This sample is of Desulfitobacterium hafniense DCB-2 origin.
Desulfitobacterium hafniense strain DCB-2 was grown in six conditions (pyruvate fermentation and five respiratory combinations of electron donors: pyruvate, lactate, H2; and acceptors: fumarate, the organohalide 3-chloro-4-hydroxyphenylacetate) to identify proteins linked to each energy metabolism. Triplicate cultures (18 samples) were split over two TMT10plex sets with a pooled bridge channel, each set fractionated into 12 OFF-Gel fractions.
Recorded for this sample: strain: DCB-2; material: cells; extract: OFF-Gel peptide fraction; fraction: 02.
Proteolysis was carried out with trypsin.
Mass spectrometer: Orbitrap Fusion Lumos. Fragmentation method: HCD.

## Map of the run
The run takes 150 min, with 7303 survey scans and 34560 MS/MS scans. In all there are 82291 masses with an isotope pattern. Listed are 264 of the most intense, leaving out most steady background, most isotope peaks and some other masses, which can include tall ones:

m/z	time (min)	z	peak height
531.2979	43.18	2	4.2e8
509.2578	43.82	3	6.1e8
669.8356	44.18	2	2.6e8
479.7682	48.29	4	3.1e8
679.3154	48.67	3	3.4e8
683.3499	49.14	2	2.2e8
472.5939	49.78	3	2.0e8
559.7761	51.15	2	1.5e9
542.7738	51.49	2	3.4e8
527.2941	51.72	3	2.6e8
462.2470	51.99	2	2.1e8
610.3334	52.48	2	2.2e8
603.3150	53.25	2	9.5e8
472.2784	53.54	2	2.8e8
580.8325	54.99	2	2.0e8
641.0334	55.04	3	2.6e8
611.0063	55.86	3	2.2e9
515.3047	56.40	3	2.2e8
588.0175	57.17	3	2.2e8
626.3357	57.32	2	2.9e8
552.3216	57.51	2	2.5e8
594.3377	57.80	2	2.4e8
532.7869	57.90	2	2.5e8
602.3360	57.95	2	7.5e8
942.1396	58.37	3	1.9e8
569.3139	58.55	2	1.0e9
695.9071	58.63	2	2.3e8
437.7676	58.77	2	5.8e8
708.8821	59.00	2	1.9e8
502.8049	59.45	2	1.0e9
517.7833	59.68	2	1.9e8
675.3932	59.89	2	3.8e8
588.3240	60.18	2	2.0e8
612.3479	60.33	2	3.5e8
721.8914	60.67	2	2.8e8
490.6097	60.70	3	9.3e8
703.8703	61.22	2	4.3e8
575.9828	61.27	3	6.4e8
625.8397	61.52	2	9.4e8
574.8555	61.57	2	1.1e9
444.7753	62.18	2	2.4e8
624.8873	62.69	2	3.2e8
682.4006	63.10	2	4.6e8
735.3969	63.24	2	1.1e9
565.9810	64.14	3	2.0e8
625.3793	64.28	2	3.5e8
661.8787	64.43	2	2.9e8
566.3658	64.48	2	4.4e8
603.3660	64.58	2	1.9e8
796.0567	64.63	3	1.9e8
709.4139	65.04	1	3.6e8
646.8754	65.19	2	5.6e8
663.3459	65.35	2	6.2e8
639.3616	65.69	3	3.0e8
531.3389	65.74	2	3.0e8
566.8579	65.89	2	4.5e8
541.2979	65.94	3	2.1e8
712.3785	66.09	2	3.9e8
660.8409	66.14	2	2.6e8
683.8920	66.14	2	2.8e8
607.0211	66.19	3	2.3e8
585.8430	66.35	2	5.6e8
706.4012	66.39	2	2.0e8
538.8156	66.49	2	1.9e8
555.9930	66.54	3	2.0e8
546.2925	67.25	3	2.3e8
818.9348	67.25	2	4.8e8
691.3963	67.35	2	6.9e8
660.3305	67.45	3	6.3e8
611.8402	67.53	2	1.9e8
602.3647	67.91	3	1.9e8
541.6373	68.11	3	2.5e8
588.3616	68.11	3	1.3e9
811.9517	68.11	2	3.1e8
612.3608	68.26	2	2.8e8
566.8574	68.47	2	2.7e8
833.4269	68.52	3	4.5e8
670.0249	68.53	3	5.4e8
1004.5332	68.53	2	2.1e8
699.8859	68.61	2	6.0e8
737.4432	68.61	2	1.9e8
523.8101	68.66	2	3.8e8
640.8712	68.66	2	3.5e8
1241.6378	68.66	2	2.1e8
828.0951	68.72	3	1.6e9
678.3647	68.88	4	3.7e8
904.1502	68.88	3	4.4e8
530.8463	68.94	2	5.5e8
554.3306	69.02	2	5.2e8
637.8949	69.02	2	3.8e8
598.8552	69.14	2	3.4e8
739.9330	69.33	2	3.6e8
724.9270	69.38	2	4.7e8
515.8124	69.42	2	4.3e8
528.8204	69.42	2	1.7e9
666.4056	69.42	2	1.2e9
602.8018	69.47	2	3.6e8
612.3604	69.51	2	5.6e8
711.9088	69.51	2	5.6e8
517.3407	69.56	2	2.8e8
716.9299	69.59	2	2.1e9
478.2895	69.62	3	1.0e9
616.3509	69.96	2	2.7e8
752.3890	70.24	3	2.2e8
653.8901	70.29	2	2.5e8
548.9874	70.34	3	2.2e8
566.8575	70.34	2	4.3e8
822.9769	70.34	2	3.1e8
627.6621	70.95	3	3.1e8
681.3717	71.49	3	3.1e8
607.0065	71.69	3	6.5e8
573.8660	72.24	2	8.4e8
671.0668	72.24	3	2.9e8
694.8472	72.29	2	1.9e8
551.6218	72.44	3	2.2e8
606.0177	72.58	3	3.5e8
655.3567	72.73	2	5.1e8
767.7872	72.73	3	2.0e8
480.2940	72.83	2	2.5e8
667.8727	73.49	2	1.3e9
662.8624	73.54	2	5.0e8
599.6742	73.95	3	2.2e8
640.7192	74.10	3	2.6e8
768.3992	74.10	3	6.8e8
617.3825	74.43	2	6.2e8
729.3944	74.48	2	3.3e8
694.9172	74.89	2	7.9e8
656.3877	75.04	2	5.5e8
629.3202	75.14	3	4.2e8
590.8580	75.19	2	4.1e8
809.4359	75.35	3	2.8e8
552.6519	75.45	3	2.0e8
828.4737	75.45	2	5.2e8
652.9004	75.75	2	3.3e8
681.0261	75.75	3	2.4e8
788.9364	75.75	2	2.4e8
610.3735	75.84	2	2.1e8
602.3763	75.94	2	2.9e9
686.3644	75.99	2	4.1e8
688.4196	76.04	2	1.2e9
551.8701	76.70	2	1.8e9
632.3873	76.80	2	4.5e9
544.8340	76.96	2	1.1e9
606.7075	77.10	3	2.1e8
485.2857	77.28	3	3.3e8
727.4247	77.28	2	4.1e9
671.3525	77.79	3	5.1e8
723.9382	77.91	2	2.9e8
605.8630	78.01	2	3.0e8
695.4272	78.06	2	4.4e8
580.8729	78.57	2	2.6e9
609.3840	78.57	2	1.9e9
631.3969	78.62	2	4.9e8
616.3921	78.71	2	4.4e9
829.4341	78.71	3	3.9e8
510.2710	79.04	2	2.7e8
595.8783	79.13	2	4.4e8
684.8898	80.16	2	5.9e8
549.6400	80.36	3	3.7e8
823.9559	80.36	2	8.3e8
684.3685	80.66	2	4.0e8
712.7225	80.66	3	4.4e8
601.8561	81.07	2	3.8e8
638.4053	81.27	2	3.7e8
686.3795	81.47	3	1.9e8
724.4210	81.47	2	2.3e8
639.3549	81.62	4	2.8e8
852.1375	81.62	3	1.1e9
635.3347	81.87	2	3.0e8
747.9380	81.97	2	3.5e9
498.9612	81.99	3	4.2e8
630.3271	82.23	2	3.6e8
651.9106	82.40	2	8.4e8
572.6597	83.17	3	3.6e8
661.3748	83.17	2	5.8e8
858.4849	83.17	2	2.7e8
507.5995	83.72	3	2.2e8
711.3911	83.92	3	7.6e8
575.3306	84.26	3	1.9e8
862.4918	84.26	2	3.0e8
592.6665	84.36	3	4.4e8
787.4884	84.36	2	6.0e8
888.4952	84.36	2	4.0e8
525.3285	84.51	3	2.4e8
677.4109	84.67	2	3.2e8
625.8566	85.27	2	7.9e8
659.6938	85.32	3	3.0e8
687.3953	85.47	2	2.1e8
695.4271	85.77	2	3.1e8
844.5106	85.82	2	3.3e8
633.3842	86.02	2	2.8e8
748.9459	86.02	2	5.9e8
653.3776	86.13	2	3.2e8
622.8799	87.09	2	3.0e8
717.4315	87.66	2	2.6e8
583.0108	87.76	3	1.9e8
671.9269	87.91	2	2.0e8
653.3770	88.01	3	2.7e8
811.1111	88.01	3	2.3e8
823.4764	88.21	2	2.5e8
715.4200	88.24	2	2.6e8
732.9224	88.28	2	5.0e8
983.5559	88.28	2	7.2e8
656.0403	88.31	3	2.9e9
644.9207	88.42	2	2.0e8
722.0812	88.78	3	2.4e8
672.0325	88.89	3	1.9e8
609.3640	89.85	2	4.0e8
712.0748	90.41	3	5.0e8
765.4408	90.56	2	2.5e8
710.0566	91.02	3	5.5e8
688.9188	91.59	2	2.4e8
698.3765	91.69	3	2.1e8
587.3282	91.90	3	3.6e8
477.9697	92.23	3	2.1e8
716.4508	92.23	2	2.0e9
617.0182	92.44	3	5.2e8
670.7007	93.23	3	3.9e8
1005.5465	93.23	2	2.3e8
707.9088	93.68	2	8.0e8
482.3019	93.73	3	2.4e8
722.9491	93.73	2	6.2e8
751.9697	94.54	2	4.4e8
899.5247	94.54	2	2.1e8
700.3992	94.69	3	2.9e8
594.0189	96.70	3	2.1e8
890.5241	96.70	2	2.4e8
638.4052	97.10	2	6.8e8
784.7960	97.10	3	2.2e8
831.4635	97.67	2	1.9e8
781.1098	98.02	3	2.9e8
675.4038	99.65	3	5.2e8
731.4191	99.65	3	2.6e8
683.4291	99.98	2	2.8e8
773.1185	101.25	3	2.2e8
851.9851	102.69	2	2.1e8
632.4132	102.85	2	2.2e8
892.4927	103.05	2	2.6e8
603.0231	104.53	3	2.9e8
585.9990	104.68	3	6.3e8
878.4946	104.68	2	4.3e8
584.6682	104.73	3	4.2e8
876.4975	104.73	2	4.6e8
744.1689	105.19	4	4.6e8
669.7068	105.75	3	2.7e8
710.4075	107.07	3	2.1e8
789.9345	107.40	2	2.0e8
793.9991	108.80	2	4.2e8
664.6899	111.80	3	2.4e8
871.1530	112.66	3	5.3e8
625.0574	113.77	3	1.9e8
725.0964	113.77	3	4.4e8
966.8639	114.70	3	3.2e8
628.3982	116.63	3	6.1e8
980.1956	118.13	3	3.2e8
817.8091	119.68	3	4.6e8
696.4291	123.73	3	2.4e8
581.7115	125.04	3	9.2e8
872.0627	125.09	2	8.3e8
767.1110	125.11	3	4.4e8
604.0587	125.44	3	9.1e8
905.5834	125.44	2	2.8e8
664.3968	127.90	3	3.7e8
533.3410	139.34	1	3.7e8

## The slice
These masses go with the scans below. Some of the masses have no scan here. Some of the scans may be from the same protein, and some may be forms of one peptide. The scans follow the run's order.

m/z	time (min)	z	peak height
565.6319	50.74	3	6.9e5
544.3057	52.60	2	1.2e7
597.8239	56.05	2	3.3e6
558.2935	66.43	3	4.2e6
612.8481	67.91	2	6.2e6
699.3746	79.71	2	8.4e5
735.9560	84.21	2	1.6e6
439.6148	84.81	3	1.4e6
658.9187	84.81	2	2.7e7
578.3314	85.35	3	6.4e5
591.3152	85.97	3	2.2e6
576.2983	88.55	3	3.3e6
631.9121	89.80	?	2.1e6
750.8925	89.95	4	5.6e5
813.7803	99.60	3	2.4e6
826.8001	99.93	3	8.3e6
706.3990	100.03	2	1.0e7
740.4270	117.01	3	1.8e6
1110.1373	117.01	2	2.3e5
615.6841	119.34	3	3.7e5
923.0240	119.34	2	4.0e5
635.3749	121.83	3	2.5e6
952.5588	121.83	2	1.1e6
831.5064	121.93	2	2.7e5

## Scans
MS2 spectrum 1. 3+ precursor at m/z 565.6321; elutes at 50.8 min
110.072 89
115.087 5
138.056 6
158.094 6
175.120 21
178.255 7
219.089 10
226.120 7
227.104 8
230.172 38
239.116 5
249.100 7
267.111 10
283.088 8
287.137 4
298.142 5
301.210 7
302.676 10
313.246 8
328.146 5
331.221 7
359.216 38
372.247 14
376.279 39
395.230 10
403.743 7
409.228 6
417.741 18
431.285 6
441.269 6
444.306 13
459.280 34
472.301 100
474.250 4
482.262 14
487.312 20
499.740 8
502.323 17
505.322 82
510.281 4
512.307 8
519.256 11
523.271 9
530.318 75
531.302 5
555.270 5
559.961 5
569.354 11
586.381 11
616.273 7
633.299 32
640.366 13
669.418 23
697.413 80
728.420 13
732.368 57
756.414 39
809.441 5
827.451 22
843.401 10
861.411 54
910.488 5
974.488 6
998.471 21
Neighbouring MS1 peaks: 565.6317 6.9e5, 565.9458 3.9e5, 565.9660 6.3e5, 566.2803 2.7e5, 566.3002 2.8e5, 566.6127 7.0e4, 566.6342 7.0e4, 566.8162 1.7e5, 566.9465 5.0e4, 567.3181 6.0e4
Rank 1: (tmt)-EIPQHEVNSQER
ID confidence: confident
Protein: Aminotransferase class V (Dhaf_2388, B8FTI3)
Assignments:
| m/z | ion |
|---|---|
| 110.072 | immonium H |
| 158.094 | y1-NH3 |
| 175.120 | y1 |
| 226.120 | int PQ |
| 230.172 | tag ion |
| 239.116 | int HE-CO |
| 249.100 | int HE-H2O |
| 267.111 | int HE |
| 287.137 | y2-NH3 |
| 331.221 | a1 |
| 359.216 | b1 |
| 409.228 | b5-NH3++ |
| 417.741 | b5++ |
| 444.306 | a2 |
| 472.301 | b2 |
| 482.262 | b6++ |
| 499.740 | y8++ |
| 519.256 | y4 |
| 559.961 | parent-NH3+++ |
| 569.354 | b3 |
| 616.273 | y5-NH3 |
| 633.299 | y5 |
| 669.418 | a4 |
| 697.413 | b4 |
| 732.368 | y6 |
| 843.401 | y7-H2O |
| 861.411 | y7 |
| 998.471 | y8 |

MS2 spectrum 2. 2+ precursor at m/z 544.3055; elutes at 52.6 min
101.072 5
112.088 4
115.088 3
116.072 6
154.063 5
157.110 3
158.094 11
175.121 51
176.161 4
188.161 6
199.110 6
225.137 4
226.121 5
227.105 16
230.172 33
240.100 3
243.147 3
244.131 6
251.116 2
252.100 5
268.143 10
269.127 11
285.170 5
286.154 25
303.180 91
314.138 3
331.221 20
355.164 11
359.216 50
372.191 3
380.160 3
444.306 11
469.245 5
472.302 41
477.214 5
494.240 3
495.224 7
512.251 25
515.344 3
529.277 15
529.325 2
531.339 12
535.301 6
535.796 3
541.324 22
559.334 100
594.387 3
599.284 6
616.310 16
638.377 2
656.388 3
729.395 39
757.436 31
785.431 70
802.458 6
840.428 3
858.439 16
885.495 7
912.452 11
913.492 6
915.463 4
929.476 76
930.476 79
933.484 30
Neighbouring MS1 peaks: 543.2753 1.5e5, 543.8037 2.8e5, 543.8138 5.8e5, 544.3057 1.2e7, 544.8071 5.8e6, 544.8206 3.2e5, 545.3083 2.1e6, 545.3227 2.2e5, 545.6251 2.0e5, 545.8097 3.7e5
Rank 1: (tmt)-ELSPEQR
ID confidence: confident
Protein: Protein-arginine kinase (mcsB, B8G1T2)
Assignments:
| m/z | ion |
|---|---|
| 101.072 | immonium Q |
| 112.088 | immonium R-NH3 |
| 157.110 | y1-H2O |
| 158.094 | y1-NH3 |
| 175.121 | y1 |
| 199.110 | int PE-CO |
| 227.105 | int PE |
| 230.172 | tag ion |
| 285.170 | y2-H2O |
| 286.154 | y2-NH3 |
| 303.180 | y2 |
| 314.138 | int SPE |
| 331.221 | a1 |
| 355.164 | int PEQ |
| 359.216 | b1 |
| 444.306 | a2 |
| 472.302 | b2 |
| 512.251 | y4-NH3 |
| 529.277 | y4 |
| 531.339 | a3 |
| 535.301 | parent-H2O++ |
| 535.796 | parent-NH3++ |
| 541.324 | b3-H2O |
| 559.334 | b3 |
| 599.284 | y5-NH3 |
| 616.310 | y5 |
| 638.377 | b4-H2O |
| 656.388 | b4 |
| 729.395 | y6 |
| 757.436 | a5 |
| 785.431 | b5 |
| 885.495 | a6 |
| 913.492 | b6 |

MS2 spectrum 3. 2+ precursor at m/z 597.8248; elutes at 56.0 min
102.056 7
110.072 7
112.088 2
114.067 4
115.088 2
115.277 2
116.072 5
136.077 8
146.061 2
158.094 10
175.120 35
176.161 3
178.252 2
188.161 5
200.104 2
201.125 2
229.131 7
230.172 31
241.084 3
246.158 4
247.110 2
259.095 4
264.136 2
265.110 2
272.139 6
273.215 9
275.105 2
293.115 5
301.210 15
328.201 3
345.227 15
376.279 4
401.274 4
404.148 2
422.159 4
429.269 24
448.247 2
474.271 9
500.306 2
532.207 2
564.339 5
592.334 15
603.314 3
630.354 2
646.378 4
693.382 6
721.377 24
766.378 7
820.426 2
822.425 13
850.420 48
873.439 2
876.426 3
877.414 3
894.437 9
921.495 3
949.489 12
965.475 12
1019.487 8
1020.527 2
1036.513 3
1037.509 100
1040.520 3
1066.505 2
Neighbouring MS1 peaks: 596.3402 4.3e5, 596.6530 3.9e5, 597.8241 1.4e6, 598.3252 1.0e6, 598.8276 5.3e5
Rank 1: (tmt)-AQYEEVAR
ID confidence: confident
Assignments:
| m/z | ion |
|---|---|
| 102.056 | immonium E |
| 112.088 | immonium R-NH3 |
| 136.077 | immonium Y |
| 158.094 | y1-NH3 |
| 175.120 | y1 |
| 229.131 | y2-NH3 |
| 230.172 | tag ion |
| 241.084 | int EE-H2O |
| 246.158 | y2 |
| 259.095 | int EE |
| 273.215 | a1 |
| 275.105 | int YE-H2O |
| 293.115 | int YE |
| 301.210 | b1 |
| 328.201 | y3-NH3 |
| 345.227 | y3 |
| 401.274 | a2 |
| 404.148 | int YEE-H2O |
| 422.159 | int YEE |
| 429.269 | b2 |
| 474.271 | y4 |
| 564.339 | a3 |
| 592.334 | b3 |
| 603.314 | y5 |
| 693.382 | a4 |
| 721.377 | b4 |
| 766.378 | y6 |
| 822.425 | a5 |
| 850.420 | b5 |
| 876.426 | y7-H2O |
| 877.414 | y7-NH3 |
| 894.437 | y7 |
| 921.495 | a6 |
| 949.489 | b6 |
| 1020.527 | b7 |

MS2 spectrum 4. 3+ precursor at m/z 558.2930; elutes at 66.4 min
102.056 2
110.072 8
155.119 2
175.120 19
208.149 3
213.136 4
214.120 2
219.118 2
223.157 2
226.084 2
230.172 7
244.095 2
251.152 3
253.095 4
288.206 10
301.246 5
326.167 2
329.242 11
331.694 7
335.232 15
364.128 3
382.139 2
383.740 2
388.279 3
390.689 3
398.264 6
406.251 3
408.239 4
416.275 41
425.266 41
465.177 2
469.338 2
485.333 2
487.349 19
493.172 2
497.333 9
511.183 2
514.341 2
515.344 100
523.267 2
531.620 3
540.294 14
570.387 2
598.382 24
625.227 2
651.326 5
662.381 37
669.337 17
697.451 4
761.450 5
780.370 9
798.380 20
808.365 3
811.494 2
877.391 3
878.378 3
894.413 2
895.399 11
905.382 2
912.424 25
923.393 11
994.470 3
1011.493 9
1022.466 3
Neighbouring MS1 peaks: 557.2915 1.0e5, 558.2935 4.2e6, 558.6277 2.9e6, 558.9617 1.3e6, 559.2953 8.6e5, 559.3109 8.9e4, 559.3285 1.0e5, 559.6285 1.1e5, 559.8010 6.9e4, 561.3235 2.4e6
Rank 1: (tmt)-VSVM(ox)VNEEDHLR
ID confidence: confident
Protein: Protein-arginine kinase (mcsB, B8G1T2)
Assignments:
| m/z | ion |
|---|---|
| 102.056 | immonium E |
| 110.072 | immonium H |
| 175.120 | y1 |
| 213.136 | y3++ |
| 214.120 | int VN |
| 223.157 | int HL-CO |
| 226.084 | int NE-H2O |
| 230.172 | tag ion |
| 244.095 | int NE |
| 251.152 | int HL |
| 253.095 | int DH |
| 288.206 | y2 |
| 301.246 | a1 |
| 326.167 | y5-H2O++ |
| 329.242 | b1 |
| 364.128 | int EDH-H2O |
| 382.139 | int EDH |
| 388.279 | a2 |
| 390.689 | y6-H2O++ |
| 398.264 | b2-H2O |
| 408.239 | y3-NH3 |
| 416.275 | b2 |
| 425.266 | y3 |
| 487.349 | a3 |
| 497.333 | b3-H2O |
| 511.183 | int EEDH |
| 515.344 | b3 |
| 523.267 | y4-NH3 |
| 540.294 | y4 |
| 598.382 | b4-CH4SO |
| 651.326 | y5-H2O |
| 662.381 | b4 |
| 669.337 | y5 |
| 697.451 | b5-CH4SO |
| 761.450 | b5 |
| 780.370 | y6-H2O |
| 798.380 | y6 |
| 811.494 | b6-CH4SO |
| 894.413 | y7-H2O |
| 895.399 | y7-NH3 |
| 912.424 | y7 |
| 994.470 | y8-NH3 |
| 1011.493 | y8 |

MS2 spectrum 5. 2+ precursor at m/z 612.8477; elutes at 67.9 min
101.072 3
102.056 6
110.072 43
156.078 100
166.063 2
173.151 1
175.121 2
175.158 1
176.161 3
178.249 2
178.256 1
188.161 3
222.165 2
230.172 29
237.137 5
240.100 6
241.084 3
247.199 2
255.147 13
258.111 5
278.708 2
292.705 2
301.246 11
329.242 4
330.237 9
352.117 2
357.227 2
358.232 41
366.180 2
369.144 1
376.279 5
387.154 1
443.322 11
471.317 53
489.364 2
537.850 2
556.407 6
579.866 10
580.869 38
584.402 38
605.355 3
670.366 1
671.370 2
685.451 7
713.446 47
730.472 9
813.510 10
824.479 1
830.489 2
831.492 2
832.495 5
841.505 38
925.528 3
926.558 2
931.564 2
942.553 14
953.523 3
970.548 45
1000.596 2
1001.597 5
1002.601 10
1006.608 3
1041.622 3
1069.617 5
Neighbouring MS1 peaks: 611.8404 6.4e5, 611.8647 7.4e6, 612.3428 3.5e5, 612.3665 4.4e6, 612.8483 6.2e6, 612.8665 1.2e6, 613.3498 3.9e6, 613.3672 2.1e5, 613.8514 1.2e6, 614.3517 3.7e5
Rank 1: (tmt)-QIIEQEVH
ID confidence: confident
Protein: Protein-arginine kinase (mcsB, B8G1T2)
Assignments:
| m/z | ion |
|---|---|
| 101.072 | immonium Q |
| 102.056 | immonium E |
| 110.072 | immonium H |
| 156.078 | y1 |
| 230.172 | tag ion |
| 237.137 | y2-H2O |
| 240.100 | int EQ-H2O |
| 255.147 | y2 |
| 258.111 | int EQ |
| 330.237 | a1 |
| 358.232 | b1 |
| 366.180 | y3-H2O |
| 369.144 | int EQE-H2O |
| 387.154 | int EQE |
| 443.322 | a2 |
| 471.317 | b2 |
| 556.407 | a3 |
| 584.402 | b3 |
| 685.451 | a4 |
| 713.446 | b4 |
| 813.510 | a5 |
| 824.479 | b5-NH3 |
| 841.505 | b5 |
| 942.553 | a6 |
| 953.523 | b6-NH3 |
| 970.548 | b6 |
| 1041.622 | a7 |
| 1069.617 | b7 |

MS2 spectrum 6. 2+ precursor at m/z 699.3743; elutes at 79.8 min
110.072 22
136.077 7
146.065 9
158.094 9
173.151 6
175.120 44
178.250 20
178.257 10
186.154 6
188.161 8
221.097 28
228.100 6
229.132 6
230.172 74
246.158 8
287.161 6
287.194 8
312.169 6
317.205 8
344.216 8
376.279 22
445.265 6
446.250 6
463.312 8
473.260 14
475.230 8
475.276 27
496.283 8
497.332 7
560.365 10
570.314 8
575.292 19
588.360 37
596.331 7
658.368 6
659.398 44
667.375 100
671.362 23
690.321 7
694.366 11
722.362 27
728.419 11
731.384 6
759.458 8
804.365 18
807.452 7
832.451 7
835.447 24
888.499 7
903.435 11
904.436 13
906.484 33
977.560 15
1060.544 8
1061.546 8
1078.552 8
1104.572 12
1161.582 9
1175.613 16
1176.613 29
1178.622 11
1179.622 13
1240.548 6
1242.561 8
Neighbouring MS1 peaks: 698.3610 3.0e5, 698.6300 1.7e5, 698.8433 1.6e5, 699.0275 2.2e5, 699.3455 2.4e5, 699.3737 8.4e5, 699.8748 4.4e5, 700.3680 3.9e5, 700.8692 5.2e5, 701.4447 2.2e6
Rank 1: (tmt)-SEEFLAVM(ox)AR
ID confidence: confident
Protein: Aminotransferase class V (Dhaf_2388, B8FTI3)
Assignments:
| m/z | ion |
|---|---|
| 158.094 | y1-NH3 |
| 175.120 | y1 |
| 229.132 | y2-NH3 |
| 230.172 | tag ion |
| 246.158 | y2 |
| 317.205 | b1 |
| 446.250 | b2 |
| 575.292 | b3 |
| 667.375 | parent-CH4SO++ |
| 694.366 | a4 |
| 722.362 | b4 |
| 759.458 | y7-CH4SO |
| 807.452 | a5 |
| 835.447 | b5 |
| 888.499 | y8-CH4SO |
| 906.484 | b6 |

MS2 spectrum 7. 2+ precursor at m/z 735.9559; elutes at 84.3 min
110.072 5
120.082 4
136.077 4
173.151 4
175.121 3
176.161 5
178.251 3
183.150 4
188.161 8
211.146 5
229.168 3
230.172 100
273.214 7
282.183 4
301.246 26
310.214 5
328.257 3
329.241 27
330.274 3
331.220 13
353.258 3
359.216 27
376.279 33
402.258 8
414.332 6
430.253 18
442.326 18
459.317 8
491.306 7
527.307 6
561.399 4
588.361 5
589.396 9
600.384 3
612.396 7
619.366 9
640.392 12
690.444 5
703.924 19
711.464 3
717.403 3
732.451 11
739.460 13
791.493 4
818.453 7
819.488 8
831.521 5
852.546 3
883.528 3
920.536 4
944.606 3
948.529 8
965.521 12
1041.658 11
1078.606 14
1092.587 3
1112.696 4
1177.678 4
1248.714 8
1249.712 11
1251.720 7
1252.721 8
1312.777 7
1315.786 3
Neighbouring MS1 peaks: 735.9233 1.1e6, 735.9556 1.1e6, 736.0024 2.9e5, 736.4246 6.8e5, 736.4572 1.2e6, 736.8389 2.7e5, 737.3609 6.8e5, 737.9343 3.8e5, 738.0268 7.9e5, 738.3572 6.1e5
Rank 1: (tmt)-EAPLVLQDK(tmt)
ID confidence: confident
Protein: Protein-arginine kinase (mcsB, B8G1T2)
Assignments:
| m/z | ion |
|---|---|
| 230.172 | tag ion |
| 282.183 | int APL |
| 310.214 | int PLV |
| 331.220 | a1 |
| 359.216 | b1 |
| 376.279 | y1 |
| 402.258 | a2 |
| 430.253 | b2 |
| 491.306 | y2 |
| 527.307 | b3 |
| 612.396 | a4 |
| 619.366 | y3 |
| 640.392 | b4 |
| 711.464 | a5 |
| 732.451 | y4 |
| 739.460 | b5 |
| 831.521 | y5 |
| 852.546 | b6 |
| 944.606 | y6 |
| 1041.658 | y7 |
| 1078.606 | b8-NH3 |
| 1112.696 | y8 |
Likely interfering peptide: (tmt)-VIFTEEM(ox)K(tmt) [z=2] - b2 442.326, b3 589.396, b4 690.444, b5 819.488, b6 948.529

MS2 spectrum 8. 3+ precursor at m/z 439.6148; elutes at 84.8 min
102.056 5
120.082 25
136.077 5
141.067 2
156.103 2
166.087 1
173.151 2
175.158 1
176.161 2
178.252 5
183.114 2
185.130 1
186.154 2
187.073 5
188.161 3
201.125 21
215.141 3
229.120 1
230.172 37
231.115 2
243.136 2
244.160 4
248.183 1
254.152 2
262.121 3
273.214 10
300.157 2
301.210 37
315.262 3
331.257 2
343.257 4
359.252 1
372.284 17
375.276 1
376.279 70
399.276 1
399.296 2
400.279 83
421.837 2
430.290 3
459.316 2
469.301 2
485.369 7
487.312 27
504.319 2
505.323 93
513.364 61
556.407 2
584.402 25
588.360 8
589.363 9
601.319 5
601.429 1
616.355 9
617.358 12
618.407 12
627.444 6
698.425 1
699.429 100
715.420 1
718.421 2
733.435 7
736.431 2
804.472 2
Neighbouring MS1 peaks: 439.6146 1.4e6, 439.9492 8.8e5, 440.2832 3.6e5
Rank 1: (tmt)-AVIADIEK(tmt)
ID confidence: confident
Protein: Homocitrate synthase (Dhaf_1522, B8FP49)
Assignments:
| m/z | ion |
|---|---|
| 102.056 | immonium E |
| 185.130 | int IA |
| 187.073 | int AD |
| 201.125 | int DI-CO |
| 215.141 | int IE-CO |
| 229.120 | int DI |
| 230.172 | tag ion |
| 243.136 | int IE |
| 244.160 | y2-H2O++ |
| 273.214 | a1 |
| 300.157 | int IAD |
| 301.210 | b1 |
| 359.252 | y1-NH3 |
| 372.284 | a2 |
| 376.279 | y1 |
| 400.279 | b2 |
| 485.369 | a3 |
| 487.312 | y2-H2O |
| 505.323 | y2 |
| 513.364 | b3 |
| 556.407 | a4 |
| 584.402 | b4 |
| 618.407 | y3 |
| 699.429 | b5 |
| 715.420 | y4-H2O |
| 733.435 | y4 |
| 804.472 | y5 |

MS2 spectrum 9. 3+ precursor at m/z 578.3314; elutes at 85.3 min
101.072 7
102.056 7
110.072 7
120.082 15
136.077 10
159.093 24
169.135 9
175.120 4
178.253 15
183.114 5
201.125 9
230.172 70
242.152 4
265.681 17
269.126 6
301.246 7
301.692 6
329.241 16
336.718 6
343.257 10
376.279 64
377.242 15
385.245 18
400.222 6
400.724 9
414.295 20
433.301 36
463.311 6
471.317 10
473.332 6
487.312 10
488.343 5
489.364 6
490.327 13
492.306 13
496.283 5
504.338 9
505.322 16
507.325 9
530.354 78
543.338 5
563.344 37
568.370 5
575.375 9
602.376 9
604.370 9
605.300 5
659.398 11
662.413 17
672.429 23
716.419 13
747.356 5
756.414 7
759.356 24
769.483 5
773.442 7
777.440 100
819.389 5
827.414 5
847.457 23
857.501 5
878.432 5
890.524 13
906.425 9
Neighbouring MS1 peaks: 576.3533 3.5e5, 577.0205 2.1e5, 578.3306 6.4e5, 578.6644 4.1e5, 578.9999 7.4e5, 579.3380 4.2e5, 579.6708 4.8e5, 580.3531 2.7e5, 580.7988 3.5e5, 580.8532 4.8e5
Rank 1: (tmt)-FLNQDINGPEK(tmt)
ID confidence: confident
Protein: FAD dependent oxidoreductase (Dhaf_4237, B8FUH4)
Assignments:
| m/z | ion |
|---|---|
| 101.072 | immonium Q |
| 102.056 | immonium E |
| 120.082 | immonium F |
| 230.172 | tag ion |
| 269.126 | int NGP |
| 301.692 | y3++ |
| 376.279 | y1 |
| 377.242 | b1 |
| 487.312 | y2-H2O |
| 490.327 | b2 |
| 505.322 | y2 |
| 602.376 | y3 |
| 604.370 | b3 |
| 659.398 | y4 |
| 756.414 | y5-NH3 |
| 773.442 | y5 |
| 847.457 | b5 |

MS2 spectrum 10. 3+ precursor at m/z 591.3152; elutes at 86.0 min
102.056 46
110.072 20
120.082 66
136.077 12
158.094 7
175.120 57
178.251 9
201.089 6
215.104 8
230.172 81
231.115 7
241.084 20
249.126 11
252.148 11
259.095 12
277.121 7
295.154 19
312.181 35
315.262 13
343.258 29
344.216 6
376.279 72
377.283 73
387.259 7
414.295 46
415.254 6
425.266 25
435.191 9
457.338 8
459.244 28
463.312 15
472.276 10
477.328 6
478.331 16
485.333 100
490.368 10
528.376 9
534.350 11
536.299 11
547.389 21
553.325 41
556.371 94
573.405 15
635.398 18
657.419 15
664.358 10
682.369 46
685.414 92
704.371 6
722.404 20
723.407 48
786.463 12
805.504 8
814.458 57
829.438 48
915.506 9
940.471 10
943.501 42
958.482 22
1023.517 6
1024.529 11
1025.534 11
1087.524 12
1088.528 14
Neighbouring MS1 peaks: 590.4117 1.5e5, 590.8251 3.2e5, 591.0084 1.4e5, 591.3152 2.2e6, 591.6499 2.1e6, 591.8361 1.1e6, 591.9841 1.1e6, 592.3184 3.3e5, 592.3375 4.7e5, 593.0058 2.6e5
Rank 1: (tmt)-IAAAEEEFEQIHR
ID confidence: confident
Protein: Aminotransferase class V (Dhaf_2388, B8FTI3)
Assignments:
| m/z | ion |
|---|---|
| 102.056 | immonium E |
| 110.072 | immonium H |
| 120.082 | immonium F |
| 158.094 | y1-NH3 |
| 175.120 | y1 |
| 201.089 | int AE |
| 230.172 | tag ion |
| 241.084 | int EE-H2O |
| 249.126 | int EF-CO |
| 259.095 | int EE |
| 277.121 | int EF |
| 295.154 | y2-NH3 |
| 312.181 | y2 |
| 315.262 | a1 |
| 343.258 | b1 |
| 414.295 | b2 |
| 425.266 | y3 |
| 457.338 | a3 |
| 485.333 | b3 |
| 528.376 | a4 |
| 536.299 | y4-NH3 |
| 553.325 | y4 |
| 556.371 | b4 |
| 657.419 | a5 |
| 664.358 | y5-H2O |
| 682.369 | y5 |
| 685.414 | b5 |
| 786.463 | a6 |
| 814.458 | b6 |
| 829.438 | y6 |
| 915.506 | a7 |
| 940.471 | y7-H2O |
| 943.501 | b7 |
| 958.482 | y7 |
| 1087.524 | y8 |
| 1088.528 | y8 13C |

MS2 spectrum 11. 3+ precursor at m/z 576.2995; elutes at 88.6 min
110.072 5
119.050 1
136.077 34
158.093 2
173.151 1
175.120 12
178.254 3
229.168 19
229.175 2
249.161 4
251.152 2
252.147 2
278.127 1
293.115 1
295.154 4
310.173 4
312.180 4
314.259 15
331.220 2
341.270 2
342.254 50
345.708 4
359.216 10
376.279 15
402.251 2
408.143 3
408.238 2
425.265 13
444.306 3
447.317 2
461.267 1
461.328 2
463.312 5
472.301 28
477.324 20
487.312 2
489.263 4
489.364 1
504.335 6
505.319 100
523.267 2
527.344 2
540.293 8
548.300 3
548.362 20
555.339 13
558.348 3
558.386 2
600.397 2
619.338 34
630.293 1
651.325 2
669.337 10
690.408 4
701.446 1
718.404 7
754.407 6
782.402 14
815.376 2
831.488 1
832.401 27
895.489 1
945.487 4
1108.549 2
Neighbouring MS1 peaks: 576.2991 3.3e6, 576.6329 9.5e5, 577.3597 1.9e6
Rank 1: (tmt)-ELM(ox)YIYEDLHR
ID confidence: confident
Protein: Homocitrate synthase (Dhaf_1522, B8FP49)
Assignments:
| m/z | ion |
|---|---|
| 110.072 | immonium H |
| 136.077 | immonium Y |
| 158.093 | y1-NH3 |
| 175.120 | y1 |
| 295.154 | y2-NH3 |
| 312.180 | y2 |
| 331.220 | a1 |
| 359.216 | b1 |
| 408.143 | int YED |
| 408.238 | y3-NH3 |
| 425.265 | y3 |
| 444.306 | a2 |
| 472.301 | b2 |
| 523.267 | y4-NH3 |
| 540.293 | y4 |
| 555.339 | b3-CH4SO |
| 619.338 | b3 |
| 651.325 | y5-H2O |
| 669.337 | y5 |
| 718.404 | b4-CH4SO |
| 754.407 | a4 |
| 782.402 | b4 |
| 815.376 | y6-NH3 |
| 831.488 | b5-CH4SO |
| 832.401 | y6 |
| 895.489 | b5 |
| 945.487 | y7 |
| 1108.549 | y8 |

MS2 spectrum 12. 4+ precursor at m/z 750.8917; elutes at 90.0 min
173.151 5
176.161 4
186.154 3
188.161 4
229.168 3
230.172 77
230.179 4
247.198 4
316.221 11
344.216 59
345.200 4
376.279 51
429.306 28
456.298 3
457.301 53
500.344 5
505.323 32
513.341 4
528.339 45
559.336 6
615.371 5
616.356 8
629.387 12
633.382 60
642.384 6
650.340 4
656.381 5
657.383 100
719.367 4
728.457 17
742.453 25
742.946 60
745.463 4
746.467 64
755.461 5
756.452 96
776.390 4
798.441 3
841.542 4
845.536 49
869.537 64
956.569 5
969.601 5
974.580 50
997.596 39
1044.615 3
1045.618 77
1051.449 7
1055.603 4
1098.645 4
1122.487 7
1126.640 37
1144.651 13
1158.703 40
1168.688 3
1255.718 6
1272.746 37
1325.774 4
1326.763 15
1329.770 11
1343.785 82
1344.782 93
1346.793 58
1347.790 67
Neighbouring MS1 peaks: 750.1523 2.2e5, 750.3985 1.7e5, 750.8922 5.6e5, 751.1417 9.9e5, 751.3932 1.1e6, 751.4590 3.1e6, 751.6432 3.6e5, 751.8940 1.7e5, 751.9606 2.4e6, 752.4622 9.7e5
Rank 1: (tmt)-SIEC(cam)GC(cam)DAVAISISTSDIHIEHK(tmt)
ID confidence: probable
Protein: Homocitrate synthase (Dhaf_1522, B8FP49)
Assignments:
| m/z | ion |
|---|---|
| 230.172 | tag ion |
| 376.279 | y1 |
| 513.341 | y2 |
| 559.336 | b3 |
| 642.384 | y3 |
| 719.367 | b4 |
| 776.390 | b5 |
| 798.441 | y12++ |
| 1051.449 | b7 |
| 1122.487 | b8 |
Likely interfering peptide: (tmt)-NLAEVIQEK(tmt) [z=2] - b2 457.301, y2 505.323, b3 528.339, y3 633.382, b4 657.383, y4 746.467, b5 756.452, y5 845.536, b6 869.537, y6 974.580, b7 997.596, y7 1045.618, b8 1126.640, y8 1158.703

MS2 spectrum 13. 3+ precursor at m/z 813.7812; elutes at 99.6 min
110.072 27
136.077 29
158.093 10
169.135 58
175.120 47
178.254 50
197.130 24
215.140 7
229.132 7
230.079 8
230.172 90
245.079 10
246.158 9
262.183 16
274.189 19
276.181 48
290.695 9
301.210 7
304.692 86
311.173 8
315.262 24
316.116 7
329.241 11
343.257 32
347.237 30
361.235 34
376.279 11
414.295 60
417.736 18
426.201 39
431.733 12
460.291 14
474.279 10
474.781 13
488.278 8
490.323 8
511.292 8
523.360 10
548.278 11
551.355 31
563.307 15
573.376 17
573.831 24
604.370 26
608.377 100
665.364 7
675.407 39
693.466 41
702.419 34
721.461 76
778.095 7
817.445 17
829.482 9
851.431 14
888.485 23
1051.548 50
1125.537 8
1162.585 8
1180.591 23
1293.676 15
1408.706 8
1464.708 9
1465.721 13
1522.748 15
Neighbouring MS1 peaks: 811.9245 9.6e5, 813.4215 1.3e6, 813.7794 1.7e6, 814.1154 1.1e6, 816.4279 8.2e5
Rank 1: (tmt)-IAHGLPVGGDLEYADEITIAR
ID confidence: confident
Protein: Recombination protein RecR (recR, B8FY16)
Assignments:
| m/z | ion |
|---|---|
| 110.072 | immonium H |
| 136.077 | immonium Y |
| 158.093 | y1-NH3 |
| 169.135 | int PV-CO |
| 175.120 | y1 |
| 197.130 | int PV |
| 215.140 | int IT |
| 229.132 | y2-NH3 |
| 230.079 | int GGD |
| 230.172 | tag ion |
| 245.079 | int DE |
| 246.158 | y2 |
| 276.181 | b3++ |
| 304.692 | b4++ |
| 311.173 | int PVGG |
| 315.262 | a1 |
| 316.116 | int ADE |
| 343.257 | b1 |
| 361.235 | b5++ |
| 414.295 | b2 |
| 426.201 | int PVGGD |
| 460.291 | y4 |
| 523.360 | a3 |
| 551.355 | b3 |
| 573.376 | y5 |
| 573.831 | b10++ |
| 608.377 | b4 |
| 693.466 | a5 |
| 702.419 | y6 |
| 721.461 | b5 |
| 817.445 | y7 |
| 851.431 | y16-NH3++ |
| 888.485 | y8 |
| 1051.548 | y9 |
| 1162.585 | y10-H2O |
| 1180.591 | y10 |
| 1293.676 | y11 |
| 1408.706 | y12 |
| 1465.721 | y13 |
| 1522.748 | y14 |

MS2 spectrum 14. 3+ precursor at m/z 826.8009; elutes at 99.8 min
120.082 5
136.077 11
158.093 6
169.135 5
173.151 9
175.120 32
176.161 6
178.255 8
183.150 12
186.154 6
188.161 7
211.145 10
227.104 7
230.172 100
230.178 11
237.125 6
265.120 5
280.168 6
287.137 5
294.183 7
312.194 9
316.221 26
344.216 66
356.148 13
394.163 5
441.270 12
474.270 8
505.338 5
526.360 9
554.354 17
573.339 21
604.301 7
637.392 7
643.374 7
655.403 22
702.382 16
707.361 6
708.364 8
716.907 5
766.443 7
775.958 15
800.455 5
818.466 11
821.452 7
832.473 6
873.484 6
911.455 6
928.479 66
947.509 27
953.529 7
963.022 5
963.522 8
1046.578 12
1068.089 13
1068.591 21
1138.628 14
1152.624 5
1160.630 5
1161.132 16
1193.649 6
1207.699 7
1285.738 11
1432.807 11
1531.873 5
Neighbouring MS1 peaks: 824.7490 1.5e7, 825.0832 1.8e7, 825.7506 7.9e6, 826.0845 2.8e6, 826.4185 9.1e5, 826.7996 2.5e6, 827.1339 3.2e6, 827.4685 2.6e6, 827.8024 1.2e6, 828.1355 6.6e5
Rank 1: (tmt)-NPLTYEVFK(tmt)PEEVGLER
ID confidence: confident
Protein: Homocitrate synthase (Dhaf_1522, B8FP49)
Assignments:
| m/z | ion |
|---|---|
| 120.082 | immonium F |
| 136.077 | immonium Y |
| 158.093 | y1-NH3 |
| 175.120 | y1 |
| 183.150 | int PL-CO |
| 211.145 | int PL |
| 227.104 | int PE |
| 230.172 | tag ion |
| 237.125 | int TY-CO |
| 265.120 | int TY |
| 287.137 | y2-NH3 |
| 294.183 | int PLT-H2O |
| 312.194 | int PLT |
| 316.221 | a1 |
| 344.216 | b1 |
| 356.148 | int PEE |
| 394.163 | int TYE |
| 441.270 | b2 |
| 474.270 | y4 |
| 505.338 | int FK(tmt) |
| 526.360 | a3 |
| 554.354 | b3 |
| 573.339 | y5 |
| 604.301 | int PLTYE |
| 637.392 | b4-H2O |
| 643.374 | y9++ |
| 655.403 | b4 |
| 702.382 | y6 |
| 716.907 | y10++ |
| 766.443 | y11++ |
| 775.958 | b9++ |
| 800.455 | b5-H2O |
| 818.466 | b5 |
| 911.455 | y8-NH3 |
| 928.479 | y8 |
| 947.509 | b6 |
| 953.529 | b12++ |
| 963.022 | y14++ |
| 963.522 | y14++ 13C |
| 1046.578 | b7 |
| 1068.089 | y16++ |
| 1068.591 | y16++ 13C |
| 1193.649 | b8 |
| 1285.738 | y9 |
| 1432.807 | y10 |
| 1531.873 | y11 |

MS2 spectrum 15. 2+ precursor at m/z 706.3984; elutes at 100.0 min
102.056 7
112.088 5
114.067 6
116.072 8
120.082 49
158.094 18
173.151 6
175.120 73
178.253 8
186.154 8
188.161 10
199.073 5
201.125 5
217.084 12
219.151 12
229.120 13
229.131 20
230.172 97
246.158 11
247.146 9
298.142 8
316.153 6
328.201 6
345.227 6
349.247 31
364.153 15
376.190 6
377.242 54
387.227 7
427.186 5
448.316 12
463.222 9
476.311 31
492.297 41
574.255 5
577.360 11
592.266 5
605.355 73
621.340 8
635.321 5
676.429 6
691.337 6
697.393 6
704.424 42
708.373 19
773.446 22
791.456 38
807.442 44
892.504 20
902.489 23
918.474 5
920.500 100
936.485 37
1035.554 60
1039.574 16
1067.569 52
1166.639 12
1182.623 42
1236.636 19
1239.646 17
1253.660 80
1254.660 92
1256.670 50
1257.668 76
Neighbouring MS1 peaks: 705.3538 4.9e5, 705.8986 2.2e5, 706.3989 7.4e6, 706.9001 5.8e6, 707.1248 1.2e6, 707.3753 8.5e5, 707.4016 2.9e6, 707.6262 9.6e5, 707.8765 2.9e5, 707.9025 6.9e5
Rank 1: (tmt)-FVEVSEFVAR
ID confidence: confident
Protein: Homocitrate synthase (Dhaf_1522, B8FP49)
Assignments:
| m/z | ion |
|---|---|
| 102.056 | immonium E |
| 112.088 | immonium R-NH3 |
| 120.082 | immonium F |
| 158.094 | y1-NH3 |
| 175.120 | y1 |
| 199.073 | int SE-H2O |
| 201.125 | int VE-CO |
| 217.084 | int SE |
| 219.151 | int FV-CO |
| 229.120 | int VE |
| 229.131 | y2-NH3 |
| 230.172 | tag ion |
| 246.158 | y2 |
| 247.146 | int FV |
| 298.142 | int EVS-H2O |
| 316.153 | int EVS |
| 328.201 | y3-NH3 |
| 345.227 | y3 |
| 349.247 | a1 |
| 364.153 | int SEF |
| 376.190 | int EFV |
| 377.242 | b1 |
| 448.316 | a2 |
| 463.222 | int VSEF |
| 476.311 | b2 |
| 492.297 | y4 |
| 577.360 | a3 |
| 605.355 | b3 |
| 621.340 | y5 |
| 676.429 | a4 |
| 697.393 | parent-H2O++ |
| 704.424 | b4 |
| 708.373 | y6 |
| 773.446 | b5-H2O |
| 791.456 | b5 |
| 807.442 | y7 |
| 892.504 | a6 |
| 902.489 | b6-H2O |
| 918.474 | y8-H2O |
| 920.500 | b6 |
| 936.485 | y8 |
| 1035.554 | y9 |
| 1039.574 | a7 |
| 1067.569 | b7 |
| 1166.639 | b8 |

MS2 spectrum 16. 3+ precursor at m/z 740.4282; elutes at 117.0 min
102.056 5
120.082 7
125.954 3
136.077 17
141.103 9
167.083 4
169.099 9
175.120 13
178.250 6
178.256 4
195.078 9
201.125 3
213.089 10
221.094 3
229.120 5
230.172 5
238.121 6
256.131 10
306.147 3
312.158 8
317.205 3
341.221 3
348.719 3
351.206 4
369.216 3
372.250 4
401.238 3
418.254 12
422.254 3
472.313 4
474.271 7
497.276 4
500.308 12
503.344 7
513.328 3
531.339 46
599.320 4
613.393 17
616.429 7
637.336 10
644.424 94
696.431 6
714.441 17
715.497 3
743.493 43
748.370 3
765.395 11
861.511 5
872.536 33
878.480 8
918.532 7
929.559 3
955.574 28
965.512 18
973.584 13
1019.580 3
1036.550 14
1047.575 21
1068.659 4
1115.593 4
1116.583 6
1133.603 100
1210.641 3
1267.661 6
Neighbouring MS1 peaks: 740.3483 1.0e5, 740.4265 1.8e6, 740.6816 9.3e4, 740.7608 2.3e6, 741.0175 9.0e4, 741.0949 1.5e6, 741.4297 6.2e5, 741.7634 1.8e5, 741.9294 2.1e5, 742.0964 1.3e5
Rank 1: (tmt)-STLLVETLPASLQYGLER
ID confidence: confident
Protein: Protein-arginine kinase (mcsB, B8G1T2)
Assignments:
| m/z | ion |
|---|---|
| 102.056 | immonium E |
| 136.077 | immonium Y |
| 141.103 | int PA-CO |
| 169.099 | int PA |
| 175.120 | y1 |
| 201.125 | int SL |
| 221.094 | int YG |
| 229.120 | int VE |
| 230.172 | tag ion |
| 238.121 | int PAS-H2O |
| 256.131 | int PAS |
| 317.205 | b1 |
| 369.216 | int LPAS |
| 418.254 | b2 |
| 474.271 | y4 |
| 497.276 | int PASLQ |
| 503.344 | a3 |
| 513.328 | b3-H2O |
| 531.339 | b3 |
| 616.429 | a4 |
| 637.336 | y5 |
| 644.424 | b4 |
| 715.497 | a5 |
| 743.493 | b5 |
| 748.370 | y6-NH3 |
| 765.395 | y6 |
| 872.536 | b6 |
| 878.480 | y7 |
| 955.574 | b7-H2O |
| 965.512 | y8 |
| 973.584 | b7 |
| 1036.550 | y9 |
| 1068.659 | b8-H2O |
| 1115.593 | y10-H2O |
| 1116.583 | y10-NH3 |
| 1133.603 | y10 |

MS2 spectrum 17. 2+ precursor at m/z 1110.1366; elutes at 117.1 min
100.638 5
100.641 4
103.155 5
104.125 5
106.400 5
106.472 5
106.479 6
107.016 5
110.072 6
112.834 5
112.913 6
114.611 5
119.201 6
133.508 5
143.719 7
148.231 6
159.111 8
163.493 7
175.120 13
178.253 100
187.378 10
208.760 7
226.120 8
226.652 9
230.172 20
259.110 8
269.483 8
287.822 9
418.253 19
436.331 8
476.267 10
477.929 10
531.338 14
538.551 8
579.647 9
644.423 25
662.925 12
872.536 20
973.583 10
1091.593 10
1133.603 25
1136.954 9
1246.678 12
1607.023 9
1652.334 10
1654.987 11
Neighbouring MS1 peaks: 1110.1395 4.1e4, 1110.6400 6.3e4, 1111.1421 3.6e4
The same neutral mass as scan 16, at another charge and at about the same time. Recurring here: that scan's b2, b3, b4, b6, b7, y1 and y10.
Rank 1: (tmt)-STLLVETLPASLQYGLER
ID confidence: probable
Protein: Protein-arginine kinase (mcsB, B8G1T2)
Assignments:
| m/z | ion |
|---|---|
| 175.120 | y1 |
| 230.172 | tag ion |
| 418.253 | b2 |
| 531.338 | b3 |
| 644.423 | b4 |
| 872.536 | b6 |
| 973.583 | b7 |
| 1133.603 | y10 |
| 1246.678 | y11 |

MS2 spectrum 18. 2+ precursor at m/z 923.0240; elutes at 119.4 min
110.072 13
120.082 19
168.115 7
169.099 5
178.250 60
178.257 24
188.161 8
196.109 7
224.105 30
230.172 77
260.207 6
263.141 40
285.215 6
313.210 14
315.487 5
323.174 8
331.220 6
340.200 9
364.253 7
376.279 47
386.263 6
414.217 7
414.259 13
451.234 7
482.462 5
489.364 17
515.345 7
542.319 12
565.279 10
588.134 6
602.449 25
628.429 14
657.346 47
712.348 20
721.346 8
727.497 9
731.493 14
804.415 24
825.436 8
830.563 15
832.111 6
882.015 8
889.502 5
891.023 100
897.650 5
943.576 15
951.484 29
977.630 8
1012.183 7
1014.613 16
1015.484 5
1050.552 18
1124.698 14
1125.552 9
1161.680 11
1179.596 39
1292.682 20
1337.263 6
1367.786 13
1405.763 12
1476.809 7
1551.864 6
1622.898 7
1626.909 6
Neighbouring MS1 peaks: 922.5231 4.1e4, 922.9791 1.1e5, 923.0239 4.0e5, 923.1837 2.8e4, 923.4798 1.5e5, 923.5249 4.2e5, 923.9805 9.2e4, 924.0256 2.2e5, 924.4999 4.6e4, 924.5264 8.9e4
Rank 1: (tmt)-M(ox)TQDFFVELLK(tmt)
ID confidence: confident
Protein: Pentapeptide repeat protein (Dhaf_4656, B8FXQ2)
Assignments:
| m/z | ion |
|---|---|
| 120.082 | immonium F |
| 230.172 | tag ion |
| 376.279 | y1 |
| 414.259 | b2-CH4SO |
| 489.364 | y2 |
| 542.319 | b3-CH4SO |
| 602.449 | y3 |
| 657.346 | b4-CH4SO |
| 721.346 | b4 |
| 731.493 | y4 |
| 804.415 | b5-CH4SO |
| 830.563 | y5 |
| 891.023 | parent-CH4SO++ |
| 951.484 | b6-CH4SO |
| 977.630 | y6 |
| 1015.484 | b6 |
| 1050.552 | b7-CH4SO |
| 1124.698 | y7 |
| 1179.596 | b8-CH4SO |
| 1292.682 | b9-CH4SO |
| 1367.786 | y9 |
| 1405.763 | b10-CH4SO |

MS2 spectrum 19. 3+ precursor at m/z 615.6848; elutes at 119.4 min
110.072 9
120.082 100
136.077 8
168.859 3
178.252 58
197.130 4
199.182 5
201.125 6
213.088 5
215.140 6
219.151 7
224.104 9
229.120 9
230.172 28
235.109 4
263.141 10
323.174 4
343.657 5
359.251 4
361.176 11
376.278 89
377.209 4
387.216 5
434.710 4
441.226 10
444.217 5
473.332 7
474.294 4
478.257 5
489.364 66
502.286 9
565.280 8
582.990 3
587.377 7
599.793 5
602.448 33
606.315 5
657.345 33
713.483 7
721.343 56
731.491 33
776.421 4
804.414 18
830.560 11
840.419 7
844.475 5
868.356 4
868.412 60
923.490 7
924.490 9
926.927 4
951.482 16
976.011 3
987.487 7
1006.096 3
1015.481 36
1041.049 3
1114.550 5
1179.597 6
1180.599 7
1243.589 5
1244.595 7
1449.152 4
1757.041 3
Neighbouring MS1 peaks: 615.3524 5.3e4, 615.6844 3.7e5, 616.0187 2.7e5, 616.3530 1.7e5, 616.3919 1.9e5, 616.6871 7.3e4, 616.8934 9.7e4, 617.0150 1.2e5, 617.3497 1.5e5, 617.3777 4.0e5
The same neutral mass as scan 18, in a different charge state and at about the same time. The peaks in common include scan 18's b4, b6, y1, y2, y3, y4 and y5.
Rank 1: (tmt)-M(ox)TQDFFVELLK(tmt)
ID confidence: confident
Protein: Pentapeptide repeat protein (Dhaf_4656, B8FXQ2)
Assignments:
| m/z | ion |
|---|---|
| 120.082 | immonium F |
| 201.125 | int VE-CO |
| 229.120 | int VE |
| 230.172 | tag ion |
| 359.251 | y1-NH3 |
| 376.278 | y1 |
| 377.209 | b1 |
| 478.257 | b2 |
| 489.364 | y2 |
| 602.448 | y3 |
| 606.315 | b3 |
| 657.345 | b4-CH4SO |
| 713.483 | y4-H2O |
| 721.343 | b4 |
| 731.491 | y4 |
| 804.414 | b5-CH4SO |
| 830.560 | y5 |
| 840.419 | a5 |
| 868.412 | b5 |
| 951.482 | b6-CH4SO |
| 987.487 | a6 |
| 1015.481 | b6 |
| 1114.550 | b7 |
| 1179.597 | b8-CH4SO |
| 1180.599 | b8-CH4SO 13C |
| 1243.589 | b8 |
| 1244.595 | b8 13C |

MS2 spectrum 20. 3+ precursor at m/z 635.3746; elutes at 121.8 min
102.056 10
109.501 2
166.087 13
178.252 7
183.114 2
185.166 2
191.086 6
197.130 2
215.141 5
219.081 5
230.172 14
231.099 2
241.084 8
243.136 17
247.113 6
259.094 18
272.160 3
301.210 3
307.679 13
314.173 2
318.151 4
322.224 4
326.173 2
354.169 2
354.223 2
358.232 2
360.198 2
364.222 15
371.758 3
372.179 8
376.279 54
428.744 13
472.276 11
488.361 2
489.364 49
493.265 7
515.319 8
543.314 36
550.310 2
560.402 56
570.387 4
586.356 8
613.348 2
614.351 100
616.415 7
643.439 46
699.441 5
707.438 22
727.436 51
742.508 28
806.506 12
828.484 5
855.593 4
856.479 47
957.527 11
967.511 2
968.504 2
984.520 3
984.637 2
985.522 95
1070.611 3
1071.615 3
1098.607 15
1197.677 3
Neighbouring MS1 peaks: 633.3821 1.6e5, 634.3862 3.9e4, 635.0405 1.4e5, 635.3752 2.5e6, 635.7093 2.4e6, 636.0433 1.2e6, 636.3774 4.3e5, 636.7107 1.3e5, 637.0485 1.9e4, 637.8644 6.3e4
Rank 1: (tmt)-AGNAALEEIVM(ox)ALK(tmt)
ID confidence: confident
Protein: Homocitrate synthase (Dhaf_1522, B8FP49)
Assignments:
| m/z | ion |
|---|---|
| 102.056 | immonium E |
| 191.086 | int M(ox)A-CO |
| 215.141 | int LE-CO |
| 219.081 | int M(ox)A |
| 230.172 | tag ion |
| 231.099 | int EE-CO |
| 241.084 | int EE-H2O |
| 243.136 | int LE |
| 247.113 | int VM(ox) |
| 259.094 | int EE |
| 301.210 | b1 |
| 314.173 | int ALE |
| 318.151 | int VM(ox)A |
| 322.224 | y4-CH4SO++ |
| 354.169 | int LEE-H2O |
| 354.223 | y4++ |
| 358.232 | b2 |
| 360.198 | int IVM(ox) |
| 372.179 | int LEE |
| 376.279 | y1 |
| 472.276 | b3 |
| 489.364 | y2 |
| 515.319 | a4 |
| 543.314 | b4 |
| 560.402 | y3 |
| 586.356 | a5 |
| 614.351 | b5 |
| 643.439 | y4-CH4SO |
| 699.441 | a6 |
| 707.438 | y4 |
| 727.436 | b6 |
| 742.508 | y5-CH4SO |
| 806.506 | y5 |
| 828.484 | a7 |
| 855.593 | y6-CH4SO |
| 856.479 | b7 |
| 957.527 | a8 |
| 967.511 | b8-H2O |
| 968.504 | b8-NH3 |
| 984.637 | y7-CH4SO |
| 985.522 | b8 |
| 1070.611 | a9 |
| 1071.615 | a9 13C |
| 1098.607 | b9 |
| 1197.677 | b10 |

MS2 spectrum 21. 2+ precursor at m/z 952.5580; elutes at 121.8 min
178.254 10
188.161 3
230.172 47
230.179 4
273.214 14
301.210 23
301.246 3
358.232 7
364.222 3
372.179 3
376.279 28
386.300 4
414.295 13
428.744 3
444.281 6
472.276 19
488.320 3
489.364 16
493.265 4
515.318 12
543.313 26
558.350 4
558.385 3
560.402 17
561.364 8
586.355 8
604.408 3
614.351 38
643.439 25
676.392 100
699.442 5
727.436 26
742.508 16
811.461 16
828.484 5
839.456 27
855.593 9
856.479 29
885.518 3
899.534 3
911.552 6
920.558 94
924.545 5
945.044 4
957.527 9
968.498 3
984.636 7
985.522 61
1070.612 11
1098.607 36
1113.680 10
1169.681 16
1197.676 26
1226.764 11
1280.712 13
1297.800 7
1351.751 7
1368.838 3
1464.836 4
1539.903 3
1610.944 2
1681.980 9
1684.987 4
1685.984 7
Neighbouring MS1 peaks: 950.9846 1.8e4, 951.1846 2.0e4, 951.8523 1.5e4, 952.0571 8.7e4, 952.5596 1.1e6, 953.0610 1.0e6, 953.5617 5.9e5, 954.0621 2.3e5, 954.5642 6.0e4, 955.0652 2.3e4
The same neutral mass as scan 20, at another charge and at about the same time. Recurring here: scan 20's b6, b7, b8, b9, b10, y1, y2 and y3.
Rank 1: (tmt)-AGNAALEEIVM(ox)ALK(tmt)
ID confidence: confident
Protein: Homocitrate synthase (Dhaf_1522, B8FP49)
Assignments:
| m/z | ion |
|---|---|
| 230.172 | tag ion |
| 273.214 | a1 |
| 301.210 | b1 |
| 358.232 | b2 |
| 372.179 | int LEE |
| 376.279 | y1 |
| 444.281 | a3 |
| 472.276 | b3 |
| 489.364 | y2 |
| 515.318 | a4 |
| 543.313 | b4 |
| 560.402 | y3 |
| 586.355 | a5 |
| 614.351 | b5 |
| 643.439 | y4-CH4SO |
| 699.442 | a6 |
| 727.436 | b6 |
| 742.508 | y5-CH4SO |
| 828.484 | a7 |
| 839.456 | b7-NH3 |
| 855.593 | y6-CH4SO |
| 856.479 | b7 |
| 920.558 | parent-CH4SO++ |
| 957.527 | a8 |
| 968.498 | b8-NH3 |
| 984.636 | y7-CH4SO |
| 985.522 | b8 |
| 1070.612 | a9 |
| 1098.607 | b9 |
| 1113.680 | y8-CH4SO |
| 1169.681 | a10 |
| 1197.676 | b10 |
| 1226.764 | y9-CH4SO |
| 1280.712 | b11-CH4SO |
| 1297.800 | y10-CH4SO |
| 1351.751 | b12-CH4SO |
| 1368.838 | y11-CH4SO |
| 1464.836 | b13-CH4SO |
| 1539.903 | y13-CH4SO |

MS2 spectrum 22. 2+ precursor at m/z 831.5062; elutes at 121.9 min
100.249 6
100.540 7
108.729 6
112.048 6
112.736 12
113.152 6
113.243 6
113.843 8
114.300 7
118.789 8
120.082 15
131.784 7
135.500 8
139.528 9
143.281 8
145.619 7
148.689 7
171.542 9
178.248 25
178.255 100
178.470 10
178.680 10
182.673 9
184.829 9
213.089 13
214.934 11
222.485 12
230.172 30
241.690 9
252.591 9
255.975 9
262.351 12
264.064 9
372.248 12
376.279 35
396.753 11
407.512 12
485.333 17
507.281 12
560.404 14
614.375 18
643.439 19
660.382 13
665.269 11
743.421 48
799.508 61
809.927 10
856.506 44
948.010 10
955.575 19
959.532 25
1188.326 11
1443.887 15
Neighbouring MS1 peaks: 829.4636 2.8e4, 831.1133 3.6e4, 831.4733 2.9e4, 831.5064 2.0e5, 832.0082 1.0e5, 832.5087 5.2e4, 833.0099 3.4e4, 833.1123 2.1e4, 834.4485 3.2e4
Compared with scan 21, the neutral mass is about 242.10 Da lighter. Shared peaks include scan 21's y1 and y3. Shifted by that mass: that scan's b5 to 372.248 (b2 here), b6 to 485.333 (b3 here), b7 to 614.375 (b4 here), b8 to 743.421 (b5 here), b9 to 856.506 (b6 here).
Rank 1: (tmt)-AALEEIVM(ox)ALK(tmt)
ID confidence: confident
Protein: Homocitrate synthase (Dhaf_1522, B8FP49)
Assignments:
| m/z | ion |
|---|---|
| 230.172 | tag ion |
| 372.248 | b2 |
| 376.279 | y1 |
| 485.333 | b3 |
| 560.404 | y3 |
| 614.375 | b4 |
| 643.439 | y4-CH4SO |
| 743.421 | b5 |
| 799.508 | parent-CH4SO++ |
| 856.506 | b6 |
| 955.575 | b7 |

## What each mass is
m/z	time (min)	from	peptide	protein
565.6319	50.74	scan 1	(tmt)-EIPQHEVNSQER	Aminotransferase class V (B8FTI3)
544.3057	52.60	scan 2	(tmt)-ELSPEQR	mcsB
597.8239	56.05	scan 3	(tmt)-AQYEEVAR	-
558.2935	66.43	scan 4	(tmt)-VSVM(ox)VNEEDHLR	mcsB
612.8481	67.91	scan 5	(tmt)-QIIEQEVH	mcsB
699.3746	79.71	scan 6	(tmt)-SEEFLAVM(ox)AR	Aminotransferase class V (B8FTI3)
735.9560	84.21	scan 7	(tmt)-EAPLVLQDK(tmt)	mcsB
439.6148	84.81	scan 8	(tmt)-AVIADIEK(tmt)	Homocitrate synthase (B8FP49)
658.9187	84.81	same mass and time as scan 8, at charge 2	(tmt)-AVIADIEK(tmt)	Homocitrate synthase (B8FP49)
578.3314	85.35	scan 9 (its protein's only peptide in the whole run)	(tmt)-FLNQDINGPEK(tmt)	FAD dependent oxidoreductase (B8FUH4) (rests on one peptide)
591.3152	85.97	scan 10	(tmt)-IAAAEEEFEQIHR	Aminotransferase class V (B8FTI3)
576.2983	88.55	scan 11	(tmt)-ELM(ox)YIYEDLHR	Homocitrate synthase (B8FP49)
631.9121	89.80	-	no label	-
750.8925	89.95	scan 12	(tmt)-SIEC(cam)GC(cam)DAVAISISTSDIHIEHK(tmt)	Homocitrate synthase (B8FP49)
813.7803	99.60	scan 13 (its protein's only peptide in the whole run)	(tmt)-IAHGLPVGGDLEYADEITIAR	recR (rests on one peptide)
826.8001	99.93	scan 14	(tmt)-NPLTYEVFK(tmt)PEEVGLER	Homocitrate synthase (B8FP49)
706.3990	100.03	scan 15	(tmt)-FVEVSEFVAR	Homocitrate synthase (B8FP49)
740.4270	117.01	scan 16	(tmt)-STLLVETLPASLQYGLER	mcsB
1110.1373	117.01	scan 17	(tmt)-STLLVETLPASLQYGLER	mcsB
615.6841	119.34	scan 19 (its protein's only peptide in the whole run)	(tmt)-M(ox)TQDFFVELLK(tmt)	Pentapeptide repeat protein (B8FXQ2) (rests on one peptide)
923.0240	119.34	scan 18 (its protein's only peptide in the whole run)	(tmt)-M(ox)TQDFFVELLK(tmt)	Pentapeptide repeat protein (B8FXQ2) (rests on one peptide)
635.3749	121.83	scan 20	(tmt)-AGNAALEEIVM(ox)ALK(tmt)	Homocitrate synthase (B8FP49)
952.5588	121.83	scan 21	(tmt)-AGNAALEEIVM(ox)ALK(tmt)	Homocitrate synthase (B8FP49)
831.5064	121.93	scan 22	(tmt)-AALEEIVM(ox)ALK(tmt)	Homocitrate synthase (B8FP49)

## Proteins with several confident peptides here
- Scans 1, 6 and 10: 3 peptides of Aminotransferase class V (Dhaf_2388, B8FTI3). These scans cover residues 10-22, 31-42 and 218-227 of its 541 residues.
- Scans 2, 4, 5, 7, 16 and 17: 5 peptides of Protein-arginine kinase (mcsB, B8G1T2). These scans cover residues 112-123, 244-251, 259-267 and 310-334 of its 350 residues.
- Scans 8, 11, 12, 14, 15, 20, 21 and 22: 7 peptides of Homocitrate synthase (Dhaf_1522, B8FP49). These scans cover residues 77-107, 229-242, 256-265, 297-313 and 365-375 of its 387 residues.